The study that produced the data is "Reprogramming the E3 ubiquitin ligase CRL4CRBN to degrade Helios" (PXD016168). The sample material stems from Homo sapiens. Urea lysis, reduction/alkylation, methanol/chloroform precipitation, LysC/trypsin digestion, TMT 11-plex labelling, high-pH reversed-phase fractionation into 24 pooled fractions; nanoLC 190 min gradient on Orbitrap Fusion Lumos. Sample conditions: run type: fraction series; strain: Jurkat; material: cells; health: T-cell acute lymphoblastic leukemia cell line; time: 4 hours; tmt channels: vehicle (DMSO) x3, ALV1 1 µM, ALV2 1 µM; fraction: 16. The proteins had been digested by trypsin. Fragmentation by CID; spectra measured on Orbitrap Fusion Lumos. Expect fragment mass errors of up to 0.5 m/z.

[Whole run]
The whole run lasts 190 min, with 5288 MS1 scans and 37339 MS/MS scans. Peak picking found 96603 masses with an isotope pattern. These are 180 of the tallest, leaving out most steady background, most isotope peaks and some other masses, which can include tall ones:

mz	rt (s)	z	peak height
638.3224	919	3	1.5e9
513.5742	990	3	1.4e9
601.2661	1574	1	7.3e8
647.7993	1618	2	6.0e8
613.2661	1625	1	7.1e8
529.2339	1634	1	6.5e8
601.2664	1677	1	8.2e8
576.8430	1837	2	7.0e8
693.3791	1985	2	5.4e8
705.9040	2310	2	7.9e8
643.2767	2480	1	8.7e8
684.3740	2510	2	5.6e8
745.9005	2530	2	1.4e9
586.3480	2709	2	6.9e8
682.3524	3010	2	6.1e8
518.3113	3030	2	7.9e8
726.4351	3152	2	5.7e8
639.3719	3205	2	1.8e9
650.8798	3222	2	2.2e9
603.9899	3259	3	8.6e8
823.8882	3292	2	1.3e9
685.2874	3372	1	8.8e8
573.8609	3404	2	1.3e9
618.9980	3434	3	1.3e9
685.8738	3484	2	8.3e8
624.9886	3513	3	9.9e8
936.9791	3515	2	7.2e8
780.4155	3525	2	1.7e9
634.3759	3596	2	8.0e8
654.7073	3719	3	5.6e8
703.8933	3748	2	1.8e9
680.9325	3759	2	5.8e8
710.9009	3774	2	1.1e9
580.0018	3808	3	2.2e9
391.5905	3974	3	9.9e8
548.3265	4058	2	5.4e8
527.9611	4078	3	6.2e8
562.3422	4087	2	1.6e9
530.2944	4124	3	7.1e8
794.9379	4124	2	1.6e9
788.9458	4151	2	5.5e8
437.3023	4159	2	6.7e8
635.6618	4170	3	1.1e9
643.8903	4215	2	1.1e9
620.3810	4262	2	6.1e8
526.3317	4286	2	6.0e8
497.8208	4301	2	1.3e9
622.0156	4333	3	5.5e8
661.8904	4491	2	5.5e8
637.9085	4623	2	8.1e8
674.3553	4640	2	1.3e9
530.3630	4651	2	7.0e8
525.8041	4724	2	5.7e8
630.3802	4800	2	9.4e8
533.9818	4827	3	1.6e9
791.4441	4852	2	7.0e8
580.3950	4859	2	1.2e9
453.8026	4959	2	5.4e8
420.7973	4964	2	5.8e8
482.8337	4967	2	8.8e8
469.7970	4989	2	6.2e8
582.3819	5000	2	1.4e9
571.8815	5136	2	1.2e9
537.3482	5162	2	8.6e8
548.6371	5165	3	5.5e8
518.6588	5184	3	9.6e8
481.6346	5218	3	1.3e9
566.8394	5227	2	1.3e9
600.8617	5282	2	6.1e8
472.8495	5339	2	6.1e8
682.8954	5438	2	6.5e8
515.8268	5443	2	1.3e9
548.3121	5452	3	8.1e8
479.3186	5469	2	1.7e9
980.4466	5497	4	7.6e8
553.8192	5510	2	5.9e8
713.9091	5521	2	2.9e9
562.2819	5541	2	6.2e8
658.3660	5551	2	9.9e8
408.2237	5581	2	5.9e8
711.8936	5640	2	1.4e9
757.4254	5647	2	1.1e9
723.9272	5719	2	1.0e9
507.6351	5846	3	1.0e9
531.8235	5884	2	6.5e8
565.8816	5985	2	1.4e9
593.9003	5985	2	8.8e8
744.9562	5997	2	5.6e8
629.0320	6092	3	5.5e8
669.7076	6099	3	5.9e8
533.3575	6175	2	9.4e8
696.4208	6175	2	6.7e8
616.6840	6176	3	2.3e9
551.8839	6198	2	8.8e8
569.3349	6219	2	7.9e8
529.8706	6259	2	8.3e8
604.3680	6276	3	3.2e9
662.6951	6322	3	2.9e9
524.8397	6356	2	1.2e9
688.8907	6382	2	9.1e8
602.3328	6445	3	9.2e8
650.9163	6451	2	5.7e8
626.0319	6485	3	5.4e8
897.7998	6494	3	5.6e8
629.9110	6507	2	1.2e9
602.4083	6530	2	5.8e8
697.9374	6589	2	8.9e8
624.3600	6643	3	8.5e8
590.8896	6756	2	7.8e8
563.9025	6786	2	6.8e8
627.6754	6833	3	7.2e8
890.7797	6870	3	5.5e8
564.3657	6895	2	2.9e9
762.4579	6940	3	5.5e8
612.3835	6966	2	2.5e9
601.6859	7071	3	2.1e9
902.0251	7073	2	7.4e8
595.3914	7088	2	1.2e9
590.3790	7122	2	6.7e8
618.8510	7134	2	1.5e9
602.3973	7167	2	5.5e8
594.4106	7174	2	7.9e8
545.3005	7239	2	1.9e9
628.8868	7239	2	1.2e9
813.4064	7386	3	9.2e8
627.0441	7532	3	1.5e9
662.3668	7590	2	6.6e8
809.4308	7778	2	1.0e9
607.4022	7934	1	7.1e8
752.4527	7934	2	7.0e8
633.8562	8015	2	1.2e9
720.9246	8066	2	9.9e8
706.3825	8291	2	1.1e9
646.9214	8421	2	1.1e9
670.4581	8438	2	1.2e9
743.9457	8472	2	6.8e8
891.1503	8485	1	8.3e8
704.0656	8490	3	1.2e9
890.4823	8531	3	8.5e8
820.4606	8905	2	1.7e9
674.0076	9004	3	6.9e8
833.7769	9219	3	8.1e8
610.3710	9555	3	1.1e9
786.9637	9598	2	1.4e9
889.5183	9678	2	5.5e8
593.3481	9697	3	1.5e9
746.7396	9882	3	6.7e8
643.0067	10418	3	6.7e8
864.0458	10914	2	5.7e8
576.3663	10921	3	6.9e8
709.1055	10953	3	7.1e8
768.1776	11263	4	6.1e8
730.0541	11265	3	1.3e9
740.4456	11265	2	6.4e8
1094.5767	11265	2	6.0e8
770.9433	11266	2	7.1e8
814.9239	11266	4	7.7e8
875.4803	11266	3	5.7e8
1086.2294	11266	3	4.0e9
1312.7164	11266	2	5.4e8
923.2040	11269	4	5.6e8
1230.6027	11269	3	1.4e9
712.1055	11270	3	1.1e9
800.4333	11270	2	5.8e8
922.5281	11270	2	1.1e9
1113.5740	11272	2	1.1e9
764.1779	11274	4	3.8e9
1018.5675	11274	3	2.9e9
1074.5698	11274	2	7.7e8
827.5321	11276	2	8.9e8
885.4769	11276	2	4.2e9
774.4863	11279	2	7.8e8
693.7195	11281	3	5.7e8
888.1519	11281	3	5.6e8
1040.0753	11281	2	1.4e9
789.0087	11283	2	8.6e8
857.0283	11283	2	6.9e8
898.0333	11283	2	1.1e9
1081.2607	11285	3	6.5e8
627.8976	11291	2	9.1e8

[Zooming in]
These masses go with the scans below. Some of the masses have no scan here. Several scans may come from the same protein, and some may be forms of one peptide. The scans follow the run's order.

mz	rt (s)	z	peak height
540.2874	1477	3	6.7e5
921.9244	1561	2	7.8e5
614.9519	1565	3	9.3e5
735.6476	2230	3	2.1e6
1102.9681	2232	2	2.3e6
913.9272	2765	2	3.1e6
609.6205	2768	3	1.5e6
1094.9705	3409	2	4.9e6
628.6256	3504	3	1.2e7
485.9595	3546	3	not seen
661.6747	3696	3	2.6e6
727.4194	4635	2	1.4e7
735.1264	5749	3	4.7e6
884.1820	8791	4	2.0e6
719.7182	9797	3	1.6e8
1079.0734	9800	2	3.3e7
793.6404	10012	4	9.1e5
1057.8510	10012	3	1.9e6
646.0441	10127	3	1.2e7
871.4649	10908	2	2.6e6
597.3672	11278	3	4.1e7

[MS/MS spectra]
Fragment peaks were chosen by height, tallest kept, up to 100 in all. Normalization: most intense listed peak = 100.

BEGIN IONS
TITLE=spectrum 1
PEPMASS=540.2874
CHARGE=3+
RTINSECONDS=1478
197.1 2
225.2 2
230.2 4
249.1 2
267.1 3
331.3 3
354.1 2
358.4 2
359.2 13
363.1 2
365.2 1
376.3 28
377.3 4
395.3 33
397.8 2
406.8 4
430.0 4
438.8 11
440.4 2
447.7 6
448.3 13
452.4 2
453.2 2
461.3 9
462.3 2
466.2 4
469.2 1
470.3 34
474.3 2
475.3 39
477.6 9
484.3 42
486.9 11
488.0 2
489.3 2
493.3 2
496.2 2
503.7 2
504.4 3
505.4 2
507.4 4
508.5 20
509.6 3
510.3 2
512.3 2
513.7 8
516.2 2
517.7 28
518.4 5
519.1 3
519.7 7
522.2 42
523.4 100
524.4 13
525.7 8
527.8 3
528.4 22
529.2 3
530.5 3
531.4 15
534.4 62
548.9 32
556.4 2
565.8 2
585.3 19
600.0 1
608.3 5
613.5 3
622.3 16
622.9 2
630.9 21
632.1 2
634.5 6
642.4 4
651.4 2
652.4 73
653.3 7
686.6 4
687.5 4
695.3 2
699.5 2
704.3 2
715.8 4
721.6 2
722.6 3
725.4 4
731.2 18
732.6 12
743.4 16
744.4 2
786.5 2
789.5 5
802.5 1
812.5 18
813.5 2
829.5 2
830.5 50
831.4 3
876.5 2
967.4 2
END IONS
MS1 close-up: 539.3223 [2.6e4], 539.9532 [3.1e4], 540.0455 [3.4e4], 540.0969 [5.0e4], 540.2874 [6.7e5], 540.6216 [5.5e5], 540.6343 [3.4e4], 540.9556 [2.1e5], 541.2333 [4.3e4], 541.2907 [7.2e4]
Fragment matches: 376.3 y1 +K[TMT6plex]; 523.4 y2 +F; 652.4 y3 +E; 789.5 y4 +H; 395.3 y4(2+); 876.5 y5 +S; 438.8 y5(2+); 489.3 y6(2+) +T; 517.7 y7(2+) +G; 630.9 y9(2+) +PE; 359.2 b1 +[TMT6plex]-E; 585.3 b3 +PE; 642.4 b4 +G; 743.4 b5 +T; 830.5 b6 +S; 484.3 b7(2+) +H; 548.9 b8(2+) +E; 725.4 b5-H2O; 812.5 b6-H2O; 475.3 b7-H2O(2+); 331.3 a1; 534.4 precursor-H2O(3+); 377.3 y1 M+1; 524.4 y2 M+1; 653.3 y3 M+1; 744.4 b5 M+1; 813.5 b6-H2O M+1; 831.4 b6 M+1
Hits: {"[TMT6plex]-EPEGTSHEFK[TMT6plex]": 0.99}

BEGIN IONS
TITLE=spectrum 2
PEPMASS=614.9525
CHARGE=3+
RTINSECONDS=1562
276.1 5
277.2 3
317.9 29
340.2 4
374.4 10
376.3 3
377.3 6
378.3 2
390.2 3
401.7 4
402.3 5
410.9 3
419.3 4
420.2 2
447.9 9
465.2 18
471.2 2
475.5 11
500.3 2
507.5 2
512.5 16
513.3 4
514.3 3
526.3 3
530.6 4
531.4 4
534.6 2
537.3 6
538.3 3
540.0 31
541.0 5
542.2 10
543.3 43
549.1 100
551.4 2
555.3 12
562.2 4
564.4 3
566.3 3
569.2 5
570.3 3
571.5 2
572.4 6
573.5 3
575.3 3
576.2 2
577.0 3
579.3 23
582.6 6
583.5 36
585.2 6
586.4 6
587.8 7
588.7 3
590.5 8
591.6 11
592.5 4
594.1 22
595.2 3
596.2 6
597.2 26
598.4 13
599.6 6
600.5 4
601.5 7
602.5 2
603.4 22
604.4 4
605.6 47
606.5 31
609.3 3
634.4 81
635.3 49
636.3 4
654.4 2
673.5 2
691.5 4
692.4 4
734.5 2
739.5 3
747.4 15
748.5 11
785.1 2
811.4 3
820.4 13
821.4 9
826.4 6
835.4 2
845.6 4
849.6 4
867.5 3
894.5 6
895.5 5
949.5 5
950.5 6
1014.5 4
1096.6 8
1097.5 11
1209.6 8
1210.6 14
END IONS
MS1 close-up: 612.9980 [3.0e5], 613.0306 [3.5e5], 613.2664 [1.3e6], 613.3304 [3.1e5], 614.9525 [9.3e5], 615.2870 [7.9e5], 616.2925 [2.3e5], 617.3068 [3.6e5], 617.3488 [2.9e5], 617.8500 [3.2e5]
Fragment matches: 276.1 y2 +TR; 377.3 y3 +T; 537.3 y4 +C[Carbamidomethyl]; 634.4 y5 +P; 317.9 y5(2+); 747.4 y6 +L; 374.4 y6(2+); 894.5 y7 +M[Oxidation]; 447.9 y7(2+); 512.5 y8(2+) +E; 590.5 b4; 691.5 b5 +T; 820.4 b6 +E; 949.5 b7 +E; 1096.6 b8 +M[Oxidation]; 549.1 b8(2+); 1209.6 b9 +L; 605.6 b9(2+); 540.0 b8-H2O(2+); 475.5 b7(2+) or b3; 538.3 y4 M+1
Hits: {"[TMT6plex]-ASSDTEEM[Oxidation]LPC[Carbamidomethyl]TTR": 0.99}

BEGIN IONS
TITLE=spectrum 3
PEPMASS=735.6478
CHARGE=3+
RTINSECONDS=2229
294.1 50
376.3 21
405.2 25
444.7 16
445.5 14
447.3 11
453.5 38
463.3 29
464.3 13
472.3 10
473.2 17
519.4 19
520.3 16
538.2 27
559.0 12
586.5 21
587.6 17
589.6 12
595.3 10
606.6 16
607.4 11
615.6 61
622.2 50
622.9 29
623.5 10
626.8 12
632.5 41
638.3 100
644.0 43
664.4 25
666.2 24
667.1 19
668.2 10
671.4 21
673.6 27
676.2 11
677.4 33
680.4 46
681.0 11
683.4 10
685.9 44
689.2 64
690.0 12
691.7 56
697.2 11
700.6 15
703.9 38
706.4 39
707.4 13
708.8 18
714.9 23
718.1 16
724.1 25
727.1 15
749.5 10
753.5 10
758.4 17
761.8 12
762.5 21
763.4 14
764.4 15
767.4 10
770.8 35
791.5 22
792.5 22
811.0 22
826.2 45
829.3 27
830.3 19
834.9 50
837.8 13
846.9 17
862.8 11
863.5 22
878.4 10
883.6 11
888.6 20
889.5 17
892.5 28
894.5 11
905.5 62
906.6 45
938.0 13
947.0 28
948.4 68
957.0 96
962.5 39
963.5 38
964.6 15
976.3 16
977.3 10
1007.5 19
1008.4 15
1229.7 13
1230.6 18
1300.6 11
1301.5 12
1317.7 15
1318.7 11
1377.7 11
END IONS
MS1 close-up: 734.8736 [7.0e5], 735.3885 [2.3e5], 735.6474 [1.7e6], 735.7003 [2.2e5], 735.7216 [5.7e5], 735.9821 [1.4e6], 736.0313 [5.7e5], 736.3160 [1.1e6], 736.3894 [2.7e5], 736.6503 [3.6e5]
Fragment matches: 294.1 y2 +C[Carbamidomethyl]D; 538.2 y4 +DE; 666.2 y5 +Q; 829.3 y6 +Y; 976.3 y7 +M[Oxidation]; 1300.6 y10 +PNL; 519.4 b3 +[TMT6plex]-TTS; 677.4 b5 +SA; 791.5 b6 +N; 905.5 b7 +N; 559.0 b9(2+) +PN; 1229.7 b10 +L; 615.6 b10(2+); 689.2 b11(2+) +M[Oxidation]; 770.8 b12(2+) +Y; 834.9 b13(2+) +Q; 405.2 y3-H2O; 606.6 b4 or b10-H2O(2+); 830.3 y6 M+1; 906.6 b7 M+1; 977.3 y7 M+1
Hits: {"[TMT6plex]-TTSSANNPNLM[Oxidation]YQDEC[Carbamidomethyl]D": 0.90}

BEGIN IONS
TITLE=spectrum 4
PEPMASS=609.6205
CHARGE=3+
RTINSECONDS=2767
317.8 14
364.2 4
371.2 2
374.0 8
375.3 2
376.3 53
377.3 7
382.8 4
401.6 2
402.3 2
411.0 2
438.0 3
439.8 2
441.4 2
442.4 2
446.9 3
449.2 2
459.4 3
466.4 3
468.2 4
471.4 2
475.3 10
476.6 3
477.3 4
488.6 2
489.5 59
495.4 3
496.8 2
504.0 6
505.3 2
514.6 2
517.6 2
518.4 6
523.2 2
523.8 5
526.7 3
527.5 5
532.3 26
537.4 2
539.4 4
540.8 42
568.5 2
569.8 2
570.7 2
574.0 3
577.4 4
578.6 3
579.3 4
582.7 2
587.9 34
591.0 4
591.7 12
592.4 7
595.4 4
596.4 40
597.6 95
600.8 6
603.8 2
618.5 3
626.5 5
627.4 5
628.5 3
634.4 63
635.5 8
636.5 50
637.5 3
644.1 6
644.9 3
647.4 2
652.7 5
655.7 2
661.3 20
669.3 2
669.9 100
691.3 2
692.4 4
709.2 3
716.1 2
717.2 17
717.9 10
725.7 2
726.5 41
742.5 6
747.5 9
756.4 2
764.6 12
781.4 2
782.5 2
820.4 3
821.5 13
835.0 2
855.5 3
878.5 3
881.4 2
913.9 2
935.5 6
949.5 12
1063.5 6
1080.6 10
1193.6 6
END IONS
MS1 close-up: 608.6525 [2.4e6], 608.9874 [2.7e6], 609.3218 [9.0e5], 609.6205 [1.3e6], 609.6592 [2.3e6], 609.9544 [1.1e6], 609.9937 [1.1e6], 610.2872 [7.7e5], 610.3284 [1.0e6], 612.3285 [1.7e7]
Against scan 2, the neutral mass is about 16.00 Da lighter. The peaks in common include scan 2's b6, b7, y4, y5, y5(2+) and y6. Moved by the same mass, divided by the ion's charge: that scan's b8 to 1080.6, b8(2+) to 540.8, b9 to 1193.6, b9(2+) to 597.6, y7 to 878.5.
Fragment matches: 537.4 y4; 634.4 y5 +P; 317.8 y5(2+); 747.5 y6 +L; 878.5 y7 +M; 820.4 b6; 949.5 b7 +E; 1080.6 b8 +M; 540.8 b8(2+); 1193.6 b9 +L; 597.6 b9(2+); 717.2 b11-H2O(2+); 475.3 b3 or b7(2+); 635.5 y5 M+1
Hits: {"[TMT6plex]-ASSDTEEMLPC[Carbamidomethyl]TTR": 0.90}

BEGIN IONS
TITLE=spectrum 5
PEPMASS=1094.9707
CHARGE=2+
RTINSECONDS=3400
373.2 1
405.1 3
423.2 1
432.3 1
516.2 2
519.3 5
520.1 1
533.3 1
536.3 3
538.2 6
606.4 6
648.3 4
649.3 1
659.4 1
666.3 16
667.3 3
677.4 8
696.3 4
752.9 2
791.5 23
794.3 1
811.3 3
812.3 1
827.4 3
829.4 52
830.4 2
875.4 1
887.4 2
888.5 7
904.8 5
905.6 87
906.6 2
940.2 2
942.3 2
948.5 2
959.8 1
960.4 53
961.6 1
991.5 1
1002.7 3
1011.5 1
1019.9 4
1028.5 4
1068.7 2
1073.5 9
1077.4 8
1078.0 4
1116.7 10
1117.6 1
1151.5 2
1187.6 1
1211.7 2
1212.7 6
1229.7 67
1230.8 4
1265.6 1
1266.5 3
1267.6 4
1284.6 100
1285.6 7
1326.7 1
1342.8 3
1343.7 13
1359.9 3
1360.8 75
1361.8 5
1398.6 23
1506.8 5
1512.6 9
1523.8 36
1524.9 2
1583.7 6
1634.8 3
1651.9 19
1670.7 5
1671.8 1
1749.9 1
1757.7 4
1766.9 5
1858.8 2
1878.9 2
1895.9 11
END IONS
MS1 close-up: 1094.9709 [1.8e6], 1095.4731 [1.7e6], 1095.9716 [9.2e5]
Compared with scan 3, this peptide measures about 15.99 Da lighter. The peaks in common include that scan's b3, b5, b6, b7, b10, y4, y5 and y6. Moved by the same mass: that scan's y7 to 960.4, y10 to 1284.6.
Fragment matches: 423.2 y3 +EC[Carbamidomethyl]D; 538.2 y4 +D; 666.3 y5 +Q; 829.4 y6 +Y; 960.4 y7 +M; 1073.5 y8 +L; 1284.6 y10 +PN; 1398.6 y11 +N; 1512.6 y12 +N; 1583.7 y13 +A; 1670.7 y14 +S; 1757.7 y15 +S; 1858.8 y16 +T; 519.3 b3 +[TMT6plex]-TTS; 606.4 b4 +S; 677.4 b5 +A; 791.5 b6 +N; 905.6 b7 +N; 1002.7 b8 +P; 1116.7 b9 +N; 1229.7 b10 +L; 1360.8 b11 +M; 1523.8 b12 +Y; 1651.9 b13 +Q; 1766.9 b14 +D; 1895.9 b15 +E; 405.1 y3-H2O; 648.3 y5-H2O; 811.3 y6-H2O; 1266.5 y10-H2O; 1267.6 y10-NH3; 888.5 b7-NH3; 1211.7 b10-H2O; 1212.7 b10-NH3; 1342.8 b11-H2O; 1343.7 b11-NH3; 1506.8 b12-NH3; 1634.8 b13-NH3; 667.3 y5 M+1; 830.4 y6 M+1; 906.6 b7 M+1; 961.6 y7 M+1; 1117.6 b9 M+1; 1230.8 b10 M+1; 1285.6 y10 M+1; 1361.8 b11 M+1; 1524.9 b12 M+1; 1671.8 y14 M+1
Hits: {"[TMT6plex]-TTSSANNPNLMYQDEC[Carbamidomethyl]D": 0.99}

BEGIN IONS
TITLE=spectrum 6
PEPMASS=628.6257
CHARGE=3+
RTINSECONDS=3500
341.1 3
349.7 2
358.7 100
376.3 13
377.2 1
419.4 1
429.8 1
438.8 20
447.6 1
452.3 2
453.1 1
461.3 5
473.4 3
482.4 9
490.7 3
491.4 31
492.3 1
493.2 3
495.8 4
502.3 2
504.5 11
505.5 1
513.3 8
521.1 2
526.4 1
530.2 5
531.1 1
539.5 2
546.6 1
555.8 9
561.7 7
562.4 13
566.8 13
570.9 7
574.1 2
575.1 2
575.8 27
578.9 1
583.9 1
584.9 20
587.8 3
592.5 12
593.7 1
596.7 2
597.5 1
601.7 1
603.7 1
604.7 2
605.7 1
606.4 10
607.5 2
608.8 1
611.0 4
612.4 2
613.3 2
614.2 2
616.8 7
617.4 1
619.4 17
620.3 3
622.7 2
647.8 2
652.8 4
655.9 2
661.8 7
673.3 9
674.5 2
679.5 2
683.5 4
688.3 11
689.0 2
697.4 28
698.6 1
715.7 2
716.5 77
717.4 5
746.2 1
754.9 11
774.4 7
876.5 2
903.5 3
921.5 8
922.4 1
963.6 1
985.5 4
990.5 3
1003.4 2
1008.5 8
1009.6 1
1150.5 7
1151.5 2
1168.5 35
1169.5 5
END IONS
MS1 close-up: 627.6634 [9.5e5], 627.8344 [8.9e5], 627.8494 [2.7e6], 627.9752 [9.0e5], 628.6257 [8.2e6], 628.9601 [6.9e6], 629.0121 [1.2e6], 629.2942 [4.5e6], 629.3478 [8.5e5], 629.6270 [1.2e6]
Fragment matches: 376.3 y1 +K[TMT6plex]; 491.4 y2 +D; 562.4 y3 +A; 619.4 y4 +G; 716.5 y5 +P; 358.7 y5(2+); 876.5 y6 +C[Carbamidomethyl]; 438.8 y6(2+); 482.4 y7(2+) +S; 555.8 y8(2+) +F; 606.4 y9(2+) +T; 673.3 b5; 774.4 b6 +T; 921.5 b7 +F; 461.3 b7(2+); 1008.5 b8 +S; 1168.5 b9 +C[Carbamidomethyl]; 584.9 b9(2+); 661.8 b11(2+) +PG; 697.4 b12(2+) +A; 754.9 b13(2+) +D; 452.3 b7-H2O(2+); 990.5 b8-H2O; 495.8 b8-H2O(2+); 1150.5 b9-H2O; 575.8 b9-H2O(2+); 688.3 b12-H2O(2+); 377.2 y1 M+1; 492.3 y2 M+1; 620.3 y4 M+1; 674.5 b5 M+1; 717.4 y5 M+1; 922.4 b7 M+1; 1009.6 b8 M+1; 1151.5 b9-H2O M+1; 1169.5 b9 M+1
Hits: {"C[Carbamidomethyl]HEFVTFSC[Carbamidomethyl]PGADK[TMT6plex]": 0.99}

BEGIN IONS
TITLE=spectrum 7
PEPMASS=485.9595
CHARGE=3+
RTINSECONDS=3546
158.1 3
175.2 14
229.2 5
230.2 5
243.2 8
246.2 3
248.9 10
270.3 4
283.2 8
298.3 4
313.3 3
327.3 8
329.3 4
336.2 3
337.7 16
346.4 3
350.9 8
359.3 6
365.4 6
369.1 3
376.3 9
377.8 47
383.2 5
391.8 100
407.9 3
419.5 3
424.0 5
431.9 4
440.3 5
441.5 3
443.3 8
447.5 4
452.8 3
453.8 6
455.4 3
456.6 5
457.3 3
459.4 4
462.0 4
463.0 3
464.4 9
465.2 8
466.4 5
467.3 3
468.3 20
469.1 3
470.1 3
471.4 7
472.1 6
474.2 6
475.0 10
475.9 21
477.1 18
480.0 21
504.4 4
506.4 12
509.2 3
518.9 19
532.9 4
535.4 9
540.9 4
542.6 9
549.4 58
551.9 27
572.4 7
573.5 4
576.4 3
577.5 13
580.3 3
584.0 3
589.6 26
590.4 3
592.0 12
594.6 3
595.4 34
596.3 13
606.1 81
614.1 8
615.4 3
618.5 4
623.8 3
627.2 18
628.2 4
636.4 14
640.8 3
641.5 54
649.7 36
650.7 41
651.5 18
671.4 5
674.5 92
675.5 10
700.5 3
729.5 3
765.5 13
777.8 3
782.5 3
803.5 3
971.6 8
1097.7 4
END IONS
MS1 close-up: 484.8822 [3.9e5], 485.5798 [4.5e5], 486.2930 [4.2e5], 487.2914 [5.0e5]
Fragment matches: 175.2 y1 +R; 246.2 y2 +A; 359.3 y3 +L; 506.4 y4 +F; 577.5 y5 +A; 674.5 y6 +P; 337.7 y6(2+); 803.5 y7 +E; 971.6 y9 +PA; 329.3 b1 +[TMT6plex]-V; 243.2 b2(2+) +R; 327.3 b4(2+) +PA; 782.5 b5 +E; 391.8 b5(2+); 475.9 b7(2+) +PA; 1097.7 b8 +F; 549.4 b8(2+); 606.1 b9(2+) +L; 641.5 b10(2+) +A; 636.4 b4-NH3; 480.0 precursor-H2O(3+); 675.5 y6 M+1
Hits: {"[TMT6plex]-VRPAEPAFLAR": 0.99}

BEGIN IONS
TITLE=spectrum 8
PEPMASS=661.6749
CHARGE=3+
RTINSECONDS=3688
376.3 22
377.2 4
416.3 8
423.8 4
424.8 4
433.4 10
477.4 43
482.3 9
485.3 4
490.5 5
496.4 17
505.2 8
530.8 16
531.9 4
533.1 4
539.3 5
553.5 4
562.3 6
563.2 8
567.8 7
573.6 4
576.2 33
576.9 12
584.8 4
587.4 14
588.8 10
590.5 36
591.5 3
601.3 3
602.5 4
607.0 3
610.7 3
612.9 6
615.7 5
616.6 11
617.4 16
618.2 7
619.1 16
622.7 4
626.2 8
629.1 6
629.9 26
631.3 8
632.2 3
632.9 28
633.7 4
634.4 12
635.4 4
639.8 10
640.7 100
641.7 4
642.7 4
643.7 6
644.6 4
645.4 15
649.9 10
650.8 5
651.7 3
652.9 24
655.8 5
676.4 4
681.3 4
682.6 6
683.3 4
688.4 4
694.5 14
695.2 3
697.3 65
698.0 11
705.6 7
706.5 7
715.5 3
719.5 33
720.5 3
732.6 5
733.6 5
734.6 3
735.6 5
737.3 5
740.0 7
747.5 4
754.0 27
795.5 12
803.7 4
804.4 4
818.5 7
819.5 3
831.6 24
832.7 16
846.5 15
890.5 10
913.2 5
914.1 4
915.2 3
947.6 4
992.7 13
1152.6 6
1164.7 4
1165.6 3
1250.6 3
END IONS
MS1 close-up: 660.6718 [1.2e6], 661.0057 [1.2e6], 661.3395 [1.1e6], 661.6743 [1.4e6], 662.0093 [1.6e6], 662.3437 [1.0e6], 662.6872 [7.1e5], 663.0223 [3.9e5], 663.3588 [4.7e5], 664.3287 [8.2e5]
Fragment matches: 376.3 y1 +K[TMT6plex]; 477.4 y2 +T; 590.5 y3 +I; 719.5 y4 +E; 992.7 y6 +C[Carbamidomethyl]L; 1152.6 y7 +C[Carbamidomethyl]; 645.4 y8(2+) +H; 694.5 b4; 831.6 b5 +H; 416.3 b5(2+); 496.4 b6(2+) +C[Carbamidomethyl]; 576.2 b7(2+) +C[Carbamidomethyl]; 632.9 b8(2+) +L; 697.3 b9(2+) +E; 754.0 b10(2+) +I; 676.4 b4-H2O; 795.5 b11-H2O(2+); 377.2 y1 M+1; 591.5 y3 M+1; 720.5 y4 M+1
Hits: {"[TMT6plex]-AETYHC[Carbamidomethyl]C[Carbamidomethyl]LEITK[TMT6plex]": 0.99}

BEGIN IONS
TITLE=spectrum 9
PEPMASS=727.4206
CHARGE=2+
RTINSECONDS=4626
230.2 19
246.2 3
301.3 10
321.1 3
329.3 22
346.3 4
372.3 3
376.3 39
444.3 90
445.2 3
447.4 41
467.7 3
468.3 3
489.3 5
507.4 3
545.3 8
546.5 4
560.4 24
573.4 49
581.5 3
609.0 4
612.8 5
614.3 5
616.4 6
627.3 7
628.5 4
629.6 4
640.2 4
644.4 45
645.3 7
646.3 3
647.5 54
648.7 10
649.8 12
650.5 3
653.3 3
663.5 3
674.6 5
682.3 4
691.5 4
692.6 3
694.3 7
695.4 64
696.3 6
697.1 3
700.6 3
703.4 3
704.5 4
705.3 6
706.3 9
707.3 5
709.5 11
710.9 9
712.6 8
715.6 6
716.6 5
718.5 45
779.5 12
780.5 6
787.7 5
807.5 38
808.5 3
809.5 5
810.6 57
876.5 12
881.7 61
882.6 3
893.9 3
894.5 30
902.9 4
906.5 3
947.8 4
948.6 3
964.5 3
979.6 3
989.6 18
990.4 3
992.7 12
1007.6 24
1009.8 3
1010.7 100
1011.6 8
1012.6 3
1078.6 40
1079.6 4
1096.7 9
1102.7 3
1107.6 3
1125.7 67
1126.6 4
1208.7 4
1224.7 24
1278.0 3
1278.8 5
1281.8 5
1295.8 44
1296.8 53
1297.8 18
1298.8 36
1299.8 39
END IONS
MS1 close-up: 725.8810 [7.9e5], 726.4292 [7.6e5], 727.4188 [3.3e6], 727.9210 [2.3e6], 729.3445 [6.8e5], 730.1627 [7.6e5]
Fragment matches: 376.3 y1 +K[TMT6plex]; 447.4 y2 +A; 560.4 y3 +L; 647.5 y4 +S; 810.6 y5 +Y; 881.7 y6 +A; 1010.7 y7 +E; 1125.7 y8 +D; 329.3 b1 +[TMT6plex]-V; 444.3 b2 +D; 573.4 b3 +E; 644.4 b4 +A; 807.5 b5 +Y; 894.5 b6 +S; 1007.6 b7 +L; 1078.6 b8 +A; 992.7 y7-H2O; 1107.6 y8-H2O; 876.5 b6-H2O; 989.6 b7-H2O; 301.3 a1; 545.3 a3; 616.4 a4; 779.5 a5; 979.6 a7; 718.5 precursor-H2O(2+); 445.2 b2 M+1; 645.3 b4 M+1; 648.7 y4 M+1; 808.5 b5 M+1; 882.6 y6 M+1; 990.4 b7-H2O M+1; 1011.6 y7 M+1; 1079.6 b8 M+1; 1126.6 y8 M+1
Hits: {"[TMT6plex]-VDEAYSLAK[TMT6plex]": 0.99}

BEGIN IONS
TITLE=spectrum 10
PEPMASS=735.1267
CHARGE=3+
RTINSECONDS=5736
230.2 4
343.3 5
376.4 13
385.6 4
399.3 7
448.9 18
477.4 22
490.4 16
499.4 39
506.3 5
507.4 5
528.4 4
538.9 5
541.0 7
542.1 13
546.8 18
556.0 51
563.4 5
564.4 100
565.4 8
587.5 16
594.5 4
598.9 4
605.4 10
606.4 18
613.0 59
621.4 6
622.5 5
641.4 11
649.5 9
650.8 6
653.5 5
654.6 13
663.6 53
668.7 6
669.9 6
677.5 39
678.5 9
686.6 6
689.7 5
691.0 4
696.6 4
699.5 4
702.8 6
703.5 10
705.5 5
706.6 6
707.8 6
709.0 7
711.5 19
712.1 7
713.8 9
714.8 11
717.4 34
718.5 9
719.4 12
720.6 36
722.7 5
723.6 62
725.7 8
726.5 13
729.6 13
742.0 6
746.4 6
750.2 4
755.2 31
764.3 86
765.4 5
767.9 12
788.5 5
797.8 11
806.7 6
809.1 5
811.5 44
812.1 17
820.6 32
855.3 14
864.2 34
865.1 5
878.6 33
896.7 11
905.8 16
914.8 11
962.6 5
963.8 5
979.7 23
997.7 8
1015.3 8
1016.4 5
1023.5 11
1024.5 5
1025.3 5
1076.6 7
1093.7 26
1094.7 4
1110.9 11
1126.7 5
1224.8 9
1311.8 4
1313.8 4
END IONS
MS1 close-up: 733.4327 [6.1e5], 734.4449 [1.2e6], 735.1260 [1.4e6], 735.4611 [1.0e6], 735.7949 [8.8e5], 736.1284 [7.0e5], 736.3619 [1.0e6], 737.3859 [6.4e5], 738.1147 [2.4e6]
Fragment matches: 376.4 y1 +K[TMT6plex]; 477.4 y2 +T; 564.4 y3 +S; 677.5 y4 +I; 878.6 y6 +NS; 979.7 y7 +T; 490.4 y7(2+); 1093.7 y8 +N; 809.1 y13(2+); 587.5 b1 +[TMT6plex]-K[TMT6plex]; 896.7 b4 +PIV; 448.9 b4(2+); 997.7 b5 +T; 499.4 b5(2+); 1110.9 b6 +I; 556.0 b6(2+); 1224.8 b7 +N; 613.0 b7(2+); 663.6 b8(2+) +T; 720.6 b9(2+) +N; 764.3 b10(2+) +S; 820.6 b11(2+) +I; 864.2 b12(2+) +S; 914.8 b13(2+) +T; 962.6 y7-NH3; 1076.6 y8-NH3; 711.5 b9-H2O(2+); 755.2 b10-H2O(2+); 855.3 b12-H2O(2+); 905.8 b13-H2O(2+); 654.6 y10(2+) or b8-H2O(2+); 729.6 precursor-H2O(3+); 565.4 y3 M+1; 678.5 y4 M+1; 1094.7 y8 M+1
Hits: {"[TMT6plex]-K[TMT6plex]PIVTINTNSISTK[TMT6plex]": 0.99}

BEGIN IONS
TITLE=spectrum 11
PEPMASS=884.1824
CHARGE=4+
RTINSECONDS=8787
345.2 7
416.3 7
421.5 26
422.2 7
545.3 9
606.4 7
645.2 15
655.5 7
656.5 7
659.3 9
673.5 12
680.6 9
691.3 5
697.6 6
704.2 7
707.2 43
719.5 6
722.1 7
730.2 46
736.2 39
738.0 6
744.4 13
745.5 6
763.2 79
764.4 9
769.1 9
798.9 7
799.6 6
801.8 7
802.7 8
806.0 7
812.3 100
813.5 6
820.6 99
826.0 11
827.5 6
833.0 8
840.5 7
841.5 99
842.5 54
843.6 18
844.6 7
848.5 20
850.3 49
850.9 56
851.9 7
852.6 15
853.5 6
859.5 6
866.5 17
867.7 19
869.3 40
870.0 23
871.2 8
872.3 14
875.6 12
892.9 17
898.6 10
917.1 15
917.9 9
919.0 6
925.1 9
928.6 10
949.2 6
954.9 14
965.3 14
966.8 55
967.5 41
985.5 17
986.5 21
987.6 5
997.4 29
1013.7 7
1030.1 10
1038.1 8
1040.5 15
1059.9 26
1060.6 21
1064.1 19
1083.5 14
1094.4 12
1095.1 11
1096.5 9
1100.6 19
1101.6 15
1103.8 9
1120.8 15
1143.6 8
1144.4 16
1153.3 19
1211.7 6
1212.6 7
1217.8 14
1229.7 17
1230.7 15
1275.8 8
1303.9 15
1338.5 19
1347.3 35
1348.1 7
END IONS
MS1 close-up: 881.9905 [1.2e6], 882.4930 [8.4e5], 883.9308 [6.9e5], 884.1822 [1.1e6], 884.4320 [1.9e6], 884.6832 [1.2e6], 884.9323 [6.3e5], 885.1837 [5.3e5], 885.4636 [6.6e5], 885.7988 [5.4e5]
Fragment matches: 345.2 y3 +GLR; 416.3 y4 +A; 545.3 y5 +E; 673.5 y6 +Q; 744.4 y7 +A; 841.5 y8 +P; 421.5 y8(2+); 928.6 y9 +S; 985.5 y10 +G; 1100.6 y11 +D; 1229.7 y12 +E; 850.9 y16(2+); 997.4 b7; 1096.5 b8 +V; 798.9 b12(2+); 867.7 b13(2+) +H; 917.1 b14(2+) +V; 966.8 b15(2+) +V; 1059.9 b16(2+) +W; 850.3 b20(3+); 869.3 b21(3+) +G; 1083.5 y11-NH3; 1211.7 y12-H2O; 1212.6 y12-NH3; 1143.6 b18-H2O(2+); 745.5 y7 M+1; 842.5 y8 M+1; 1101.6 y11 M+1; 1230.7 y12 M+1
Hits: {"[TMT6plex]-VYMGDSDVYTVHHVVWSVEDGSPAQEAGLR as its M+1 isotope": 0.99}

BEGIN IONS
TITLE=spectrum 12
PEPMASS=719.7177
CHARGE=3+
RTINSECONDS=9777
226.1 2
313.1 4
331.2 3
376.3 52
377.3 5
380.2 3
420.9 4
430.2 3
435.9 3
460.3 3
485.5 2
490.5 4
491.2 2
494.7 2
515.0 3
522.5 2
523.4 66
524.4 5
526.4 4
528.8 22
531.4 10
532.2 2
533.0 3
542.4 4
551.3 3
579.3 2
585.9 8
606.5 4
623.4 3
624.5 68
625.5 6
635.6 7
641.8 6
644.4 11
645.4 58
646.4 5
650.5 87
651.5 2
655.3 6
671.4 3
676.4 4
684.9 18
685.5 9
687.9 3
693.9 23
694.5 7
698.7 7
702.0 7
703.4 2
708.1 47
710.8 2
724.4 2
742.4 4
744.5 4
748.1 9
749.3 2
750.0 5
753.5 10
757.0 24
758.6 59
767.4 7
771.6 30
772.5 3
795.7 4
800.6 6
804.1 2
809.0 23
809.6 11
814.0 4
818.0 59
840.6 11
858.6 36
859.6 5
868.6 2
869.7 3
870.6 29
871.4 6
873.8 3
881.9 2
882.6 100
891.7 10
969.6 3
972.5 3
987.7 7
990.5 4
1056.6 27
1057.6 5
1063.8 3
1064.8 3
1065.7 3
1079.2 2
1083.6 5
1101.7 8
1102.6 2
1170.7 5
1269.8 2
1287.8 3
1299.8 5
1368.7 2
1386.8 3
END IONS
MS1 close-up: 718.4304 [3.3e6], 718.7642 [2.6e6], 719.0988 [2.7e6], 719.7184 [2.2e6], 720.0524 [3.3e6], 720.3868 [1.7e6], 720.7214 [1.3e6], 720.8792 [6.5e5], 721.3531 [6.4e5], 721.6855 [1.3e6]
Fragment matches: 376.3 y1 +K[TMT6plex]; 523.4 y2 +F; 624.5 y3 +T; 771.6 y4 +F; 858.6 y5 +S; 987.7 y6 +E; 1101.7 y7 +N; 551.3 y7(2+); 1287.8 y8 +W; 644.4 y8(2+); 708.1 y9(2+) +Q; 757.0 y10(2+) +P; 814.0 y11(2+) +N; 531.4 b3 +[TMT6plex]-STL; 645.4 b4 +N; 742.4 b5 +P; 1056.6 b7 +QW; 528.8 b7(2+); 1170.7 b8 +N; 585.9 b8(2+); 1299.8 b9 +E; 650.5 b9(2+); 1386.8 b10 +S; 693.9 b10(2+); 767.4 b11(2+) +F; 818.0 b12(2+) +T; 891.7 b13(2+) +F; 606.5 y3-H2O; 753.5 y4-H2O; 840.6 y5-H2O; 969.6 y6-H2O; 748.1 y10-H2O(2+); 684.9 b10-H2O(2+); 758.6 b11-H2O(2+); 809.0 b12-H2O(2+); 882.6 b13-H2O(2+); 870.6 b6 or y12(2+); 377.3 y1 M+1; 524.4 y2 M+1; 532.2 b3 M+1; 625.5 y3 M+1; 646.4 b4 M+1; 772.5 y4 M+1; 859.6 y5 M+1; 1057.6 b7 M+1; 1102.6 y7 M+1
Hits: {"[TMT6plex]-STLNPQWNESFTFK[TMT6plex]": 0.99}

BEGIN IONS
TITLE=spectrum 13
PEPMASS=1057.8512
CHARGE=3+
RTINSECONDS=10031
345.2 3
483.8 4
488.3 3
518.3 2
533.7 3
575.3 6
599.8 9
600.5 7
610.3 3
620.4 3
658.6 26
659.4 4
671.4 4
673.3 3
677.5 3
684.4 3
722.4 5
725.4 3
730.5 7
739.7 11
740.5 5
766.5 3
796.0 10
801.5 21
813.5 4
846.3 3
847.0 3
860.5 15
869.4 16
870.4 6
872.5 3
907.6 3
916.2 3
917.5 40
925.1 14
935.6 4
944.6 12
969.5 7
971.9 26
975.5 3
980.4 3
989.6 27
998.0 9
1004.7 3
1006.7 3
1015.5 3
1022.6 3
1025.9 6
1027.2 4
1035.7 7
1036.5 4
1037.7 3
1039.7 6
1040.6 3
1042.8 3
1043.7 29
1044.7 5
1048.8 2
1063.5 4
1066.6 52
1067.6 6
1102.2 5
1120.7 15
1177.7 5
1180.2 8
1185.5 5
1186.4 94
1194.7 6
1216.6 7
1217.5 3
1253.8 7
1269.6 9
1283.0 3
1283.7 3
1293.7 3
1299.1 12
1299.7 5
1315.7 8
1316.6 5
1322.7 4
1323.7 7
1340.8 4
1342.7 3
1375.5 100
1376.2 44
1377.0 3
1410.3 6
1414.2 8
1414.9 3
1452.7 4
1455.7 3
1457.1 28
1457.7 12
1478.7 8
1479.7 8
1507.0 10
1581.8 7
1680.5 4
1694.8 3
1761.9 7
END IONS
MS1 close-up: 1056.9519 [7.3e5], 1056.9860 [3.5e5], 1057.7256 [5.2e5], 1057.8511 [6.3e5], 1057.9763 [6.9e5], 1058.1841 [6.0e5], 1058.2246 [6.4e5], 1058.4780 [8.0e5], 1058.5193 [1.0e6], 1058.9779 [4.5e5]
Fragment matches: 488.3 y4; 575.3 y5 +S; 801.5 y7 +PE; 872.5 y8 +A; 969.5 y9 +P; 1066.6 y10 +P; 1194.7 y11 +Q; 1323.7 y12 +E; 1452.7 y13 +E; 1581.8 y14 +E; 1694.8 y15 +L; 1180.2 y21(2+); 345.2 b1 +[TMT6plex]-D; 684.4 b4 +PLE; 813.5 b5 +E; 944.6 b6 +M; 1043.7 b7 +V; 1253.8 b9 +PL; 1340.8 b10 +S; 739.7 b11(2+) +H; 796.0 b12(2+) +L; 860.5 b13(2+) +E; 925.1 b14(2+) +E; 989.6 b15(2+) +E; 1102.2 b17(2+) +QP; 1186.4 b19(2+) +PA; 1299.1 b21(2+) +PE; 1044.7 b7 M+1; 1067.6 y10 M+1
Hits: {"[TMT6plex]-DPLEEMVPLSHLEEEQPPAPESPESR": 0.99}

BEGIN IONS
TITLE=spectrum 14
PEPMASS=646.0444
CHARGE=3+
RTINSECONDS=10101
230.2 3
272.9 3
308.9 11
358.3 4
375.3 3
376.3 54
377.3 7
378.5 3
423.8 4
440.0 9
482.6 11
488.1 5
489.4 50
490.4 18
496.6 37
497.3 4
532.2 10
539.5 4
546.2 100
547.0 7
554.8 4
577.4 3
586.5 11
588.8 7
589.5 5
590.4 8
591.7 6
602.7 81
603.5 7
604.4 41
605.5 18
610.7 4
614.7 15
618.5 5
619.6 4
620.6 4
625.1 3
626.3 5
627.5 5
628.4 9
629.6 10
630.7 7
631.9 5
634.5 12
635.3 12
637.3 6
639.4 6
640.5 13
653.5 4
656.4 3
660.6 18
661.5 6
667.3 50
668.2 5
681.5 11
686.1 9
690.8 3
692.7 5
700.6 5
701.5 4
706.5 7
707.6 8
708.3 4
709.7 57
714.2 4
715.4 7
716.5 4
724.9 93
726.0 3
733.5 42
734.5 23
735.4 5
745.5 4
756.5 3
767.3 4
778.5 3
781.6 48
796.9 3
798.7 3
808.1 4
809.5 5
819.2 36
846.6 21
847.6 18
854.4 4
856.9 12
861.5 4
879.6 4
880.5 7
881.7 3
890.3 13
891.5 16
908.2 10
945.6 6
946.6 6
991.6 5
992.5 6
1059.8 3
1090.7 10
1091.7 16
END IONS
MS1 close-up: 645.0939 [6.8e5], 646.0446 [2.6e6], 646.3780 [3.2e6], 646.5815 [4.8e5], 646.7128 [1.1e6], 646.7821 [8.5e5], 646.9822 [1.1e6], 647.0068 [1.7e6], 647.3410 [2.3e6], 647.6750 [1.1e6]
Fragment matches: 376.3 y1 +K[TMT6plex]; 489.4 y2 +L; 604.4 y3 +D; 733.5 y4 +E; 846.6 y5 +I; 945.6 y6 +V; 308.9 b3(2+) +[TMT6plex]-DRD; 440.0 b5(2+) +VY; 991.6 b6 +L; 496.6 b6(2+); 1090.7 b7 +V; 546.2 b7(2+); 602.7 b8(2+) +I; 667.3 b9(2+) +E; 724.9 b10(2+) +D; 586.5 y3-H2O; 861.5 b5-NH3; 640.5 precursor-H2O(3+); 377.3 y1 M+1; 490.4 y2 M+1; 605.5 y3 M+1; 734.5 y4 M+1
Hits: {"[TMT6plex]-DRDVYLVIEDLK[TMT6plex]": 0.99}

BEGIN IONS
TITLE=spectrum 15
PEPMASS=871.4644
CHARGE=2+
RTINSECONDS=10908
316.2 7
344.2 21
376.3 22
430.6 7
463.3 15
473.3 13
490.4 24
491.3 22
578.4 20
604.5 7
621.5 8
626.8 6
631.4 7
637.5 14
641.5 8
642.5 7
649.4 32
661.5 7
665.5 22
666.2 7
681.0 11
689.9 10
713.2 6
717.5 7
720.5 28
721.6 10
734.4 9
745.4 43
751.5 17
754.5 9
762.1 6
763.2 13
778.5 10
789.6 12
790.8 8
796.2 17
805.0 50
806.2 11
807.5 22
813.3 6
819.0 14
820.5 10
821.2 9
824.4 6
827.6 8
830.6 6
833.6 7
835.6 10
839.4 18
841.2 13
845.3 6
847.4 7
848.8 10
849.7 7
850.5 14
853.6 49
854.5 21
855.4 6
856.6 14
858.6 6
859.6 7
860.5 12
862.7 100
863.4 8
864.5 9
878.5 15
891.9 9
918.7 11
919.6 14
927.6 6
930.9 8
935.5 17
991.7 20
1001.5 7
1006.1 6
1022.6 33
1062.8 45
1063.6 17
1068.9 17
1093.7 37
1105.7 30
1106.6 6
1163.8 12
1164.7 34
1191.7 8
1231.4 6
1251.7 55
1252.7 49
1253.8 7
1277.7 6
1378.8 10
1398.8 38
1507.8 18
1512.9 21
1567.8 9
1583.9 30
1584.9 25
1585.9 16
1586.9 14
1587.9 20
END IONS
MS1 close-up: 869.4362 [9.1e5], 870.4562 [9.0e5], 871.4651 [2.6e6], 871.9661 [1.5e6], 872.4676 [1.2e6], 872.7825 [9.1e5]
Fragment matches: 490.4 y4; 637.5 y5 +F; 751.5 y6 +N; 864.5 y7 +L; 935.5 y8 +A; 1022.6 y9 +S; 1093.7 y10 +A; 1164.7 y11 +A; 1251.7 y12 +S; 1398.8 y13 +F; 344.2 b1 +[TMT6plex]-N; 491.3 b2 +F; 578.4 b3 +S; 649.4 b4 +A; 720.5 b5 +A; 807.5 b6 +S; 878.5 b7 +A; 991.7 b8 +L; 1105.7 b9 +N; 1567.8 b13; 376.3 y3-NH3; 631.4 b4-H2O; 789.6 b6-H2O; 860.5 b7-H2O; 316.2 a1; 463.3 a2; 621.5 a4; 850.5 a7; 473.3 b2-H2O or y4-NH3; 862.7 precursor-H2O(2+); 721.6 b5 M+1; 790.8 b6-H2O M+1; 1106.6 b9 M+1
Hits: {"[TMT6plex]-NFSAASALNFPFAR": 0.99}

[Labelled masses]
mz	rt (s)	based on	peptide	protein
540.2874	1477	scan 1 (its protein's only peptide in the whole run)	[TMT6plex]-EPEGTSHEFK[TMT6plex]	MTF2 (rests on one peptide)
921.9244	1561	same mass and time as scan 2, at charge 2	[TMT6plex]-ASSDTEEM[Oxidation]LPC[Carbamidomethyl]TTR	RTTN
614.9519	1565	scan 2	[TMT6plex]-ASSDTEEM[Oxidation]LPC[Carbamidomethyl]TTR	RTTN
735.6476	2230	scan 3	[TMT6plex]-TTSSANNPNLM[Oxidation]YQDEC[Carbamidomethyl]D	DDX17
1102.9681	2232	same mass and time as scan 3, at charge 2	[TMT6plex]-TTSSANNPNLM[Oxidation]YQDEC[Carbamidomethyl]D	DDX17
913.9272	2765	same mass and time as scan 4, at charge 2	[TMT6plex]-ASSDTEEMLPC[Carbamidomethyl]TTR	RTTN
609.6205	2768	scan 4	[TMT6plex]-ASSDTEEMLPC[Carbamidomethyl]TTR	RTTN
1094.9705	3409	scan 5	[TMT6plex]-TTSSANNPNLMYQDEC[Carbamidomethyl]D	DDX17
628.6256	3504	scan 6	C[Carbamidomethyl]HEFVTFSC[Carbamidomethyl]PGADK[TMT6plex]	PRKCA (or a close relative)
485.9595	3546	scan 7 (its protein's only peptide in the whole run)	[TMT6plex]-VRPAEPAFLAR	KIAA1143 (rests on one peptide)
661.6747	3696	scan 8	[TMT6plex]-AETYHC[Carbamidomethyl]C[Carbamidomethyl]LEITK[TMT6plex]	RTTN
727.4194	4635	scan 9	[TMT6plex]-VDEAYSLAK[TMT6plex]	RTTN
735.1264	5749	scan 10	[TMT6plex]-K[TMT6plex]PIVTINTNSISTK[TMT6plex]	ZMYM4
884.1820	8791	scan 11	[TMT6plex]-VYMGDSDVYTVHHVVWSVEDGSPAQEAGLR as its M+1 isotope	MAST3
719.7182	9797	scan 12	[TMT6plex]-STLNPQWNESFTFK[TMT6plex]	PRKCA
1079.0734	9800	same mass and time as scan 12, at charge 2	[TMT6plex]-STLNPQWNESFTFK[TMT6plex]	PRKCA
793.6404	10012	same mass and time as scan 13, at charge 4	[TMT6plex]-DPLEEMVPLSHLEEEQPPAPESPESR	MAST3
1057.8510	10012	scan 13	[TMT6plex]-DPLEEMVPLSHLEEEQPPAPESPESR	MAST3
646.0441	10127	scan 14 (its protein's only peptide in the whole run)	[TMT6plex]-DRDVYLVIEDLK[TMT6plex]	HAUS1 (rests on one peptide)
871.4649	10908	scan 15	[TMT6plex]-NFSAASALNFPFAR	MAST3
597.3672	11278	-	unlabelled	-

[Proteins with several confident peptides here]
- Scans 2, 4, 8 and 9: 3 peptides of Rotatin (RTTN, Q86VV8). These scans cover residues 632-643, 743-756 and 2189-2197 of its 2226 residues.
- Scans 6 and 12: 2 peptides of Protein kinase C alpha type (PRKCA, P17252). These scans cover residues 78-91 and 217-230 of its 672 residues. 1 of the peptides could also come from a close relative.
- Scans 11, 13 and 15: 3 peptides of Microtubule-associated serine/threonine-protein kinase 3 (MAST3, O60307). These scans cover residues 64-77, 327-352 and 969-998 of its 1309 residues.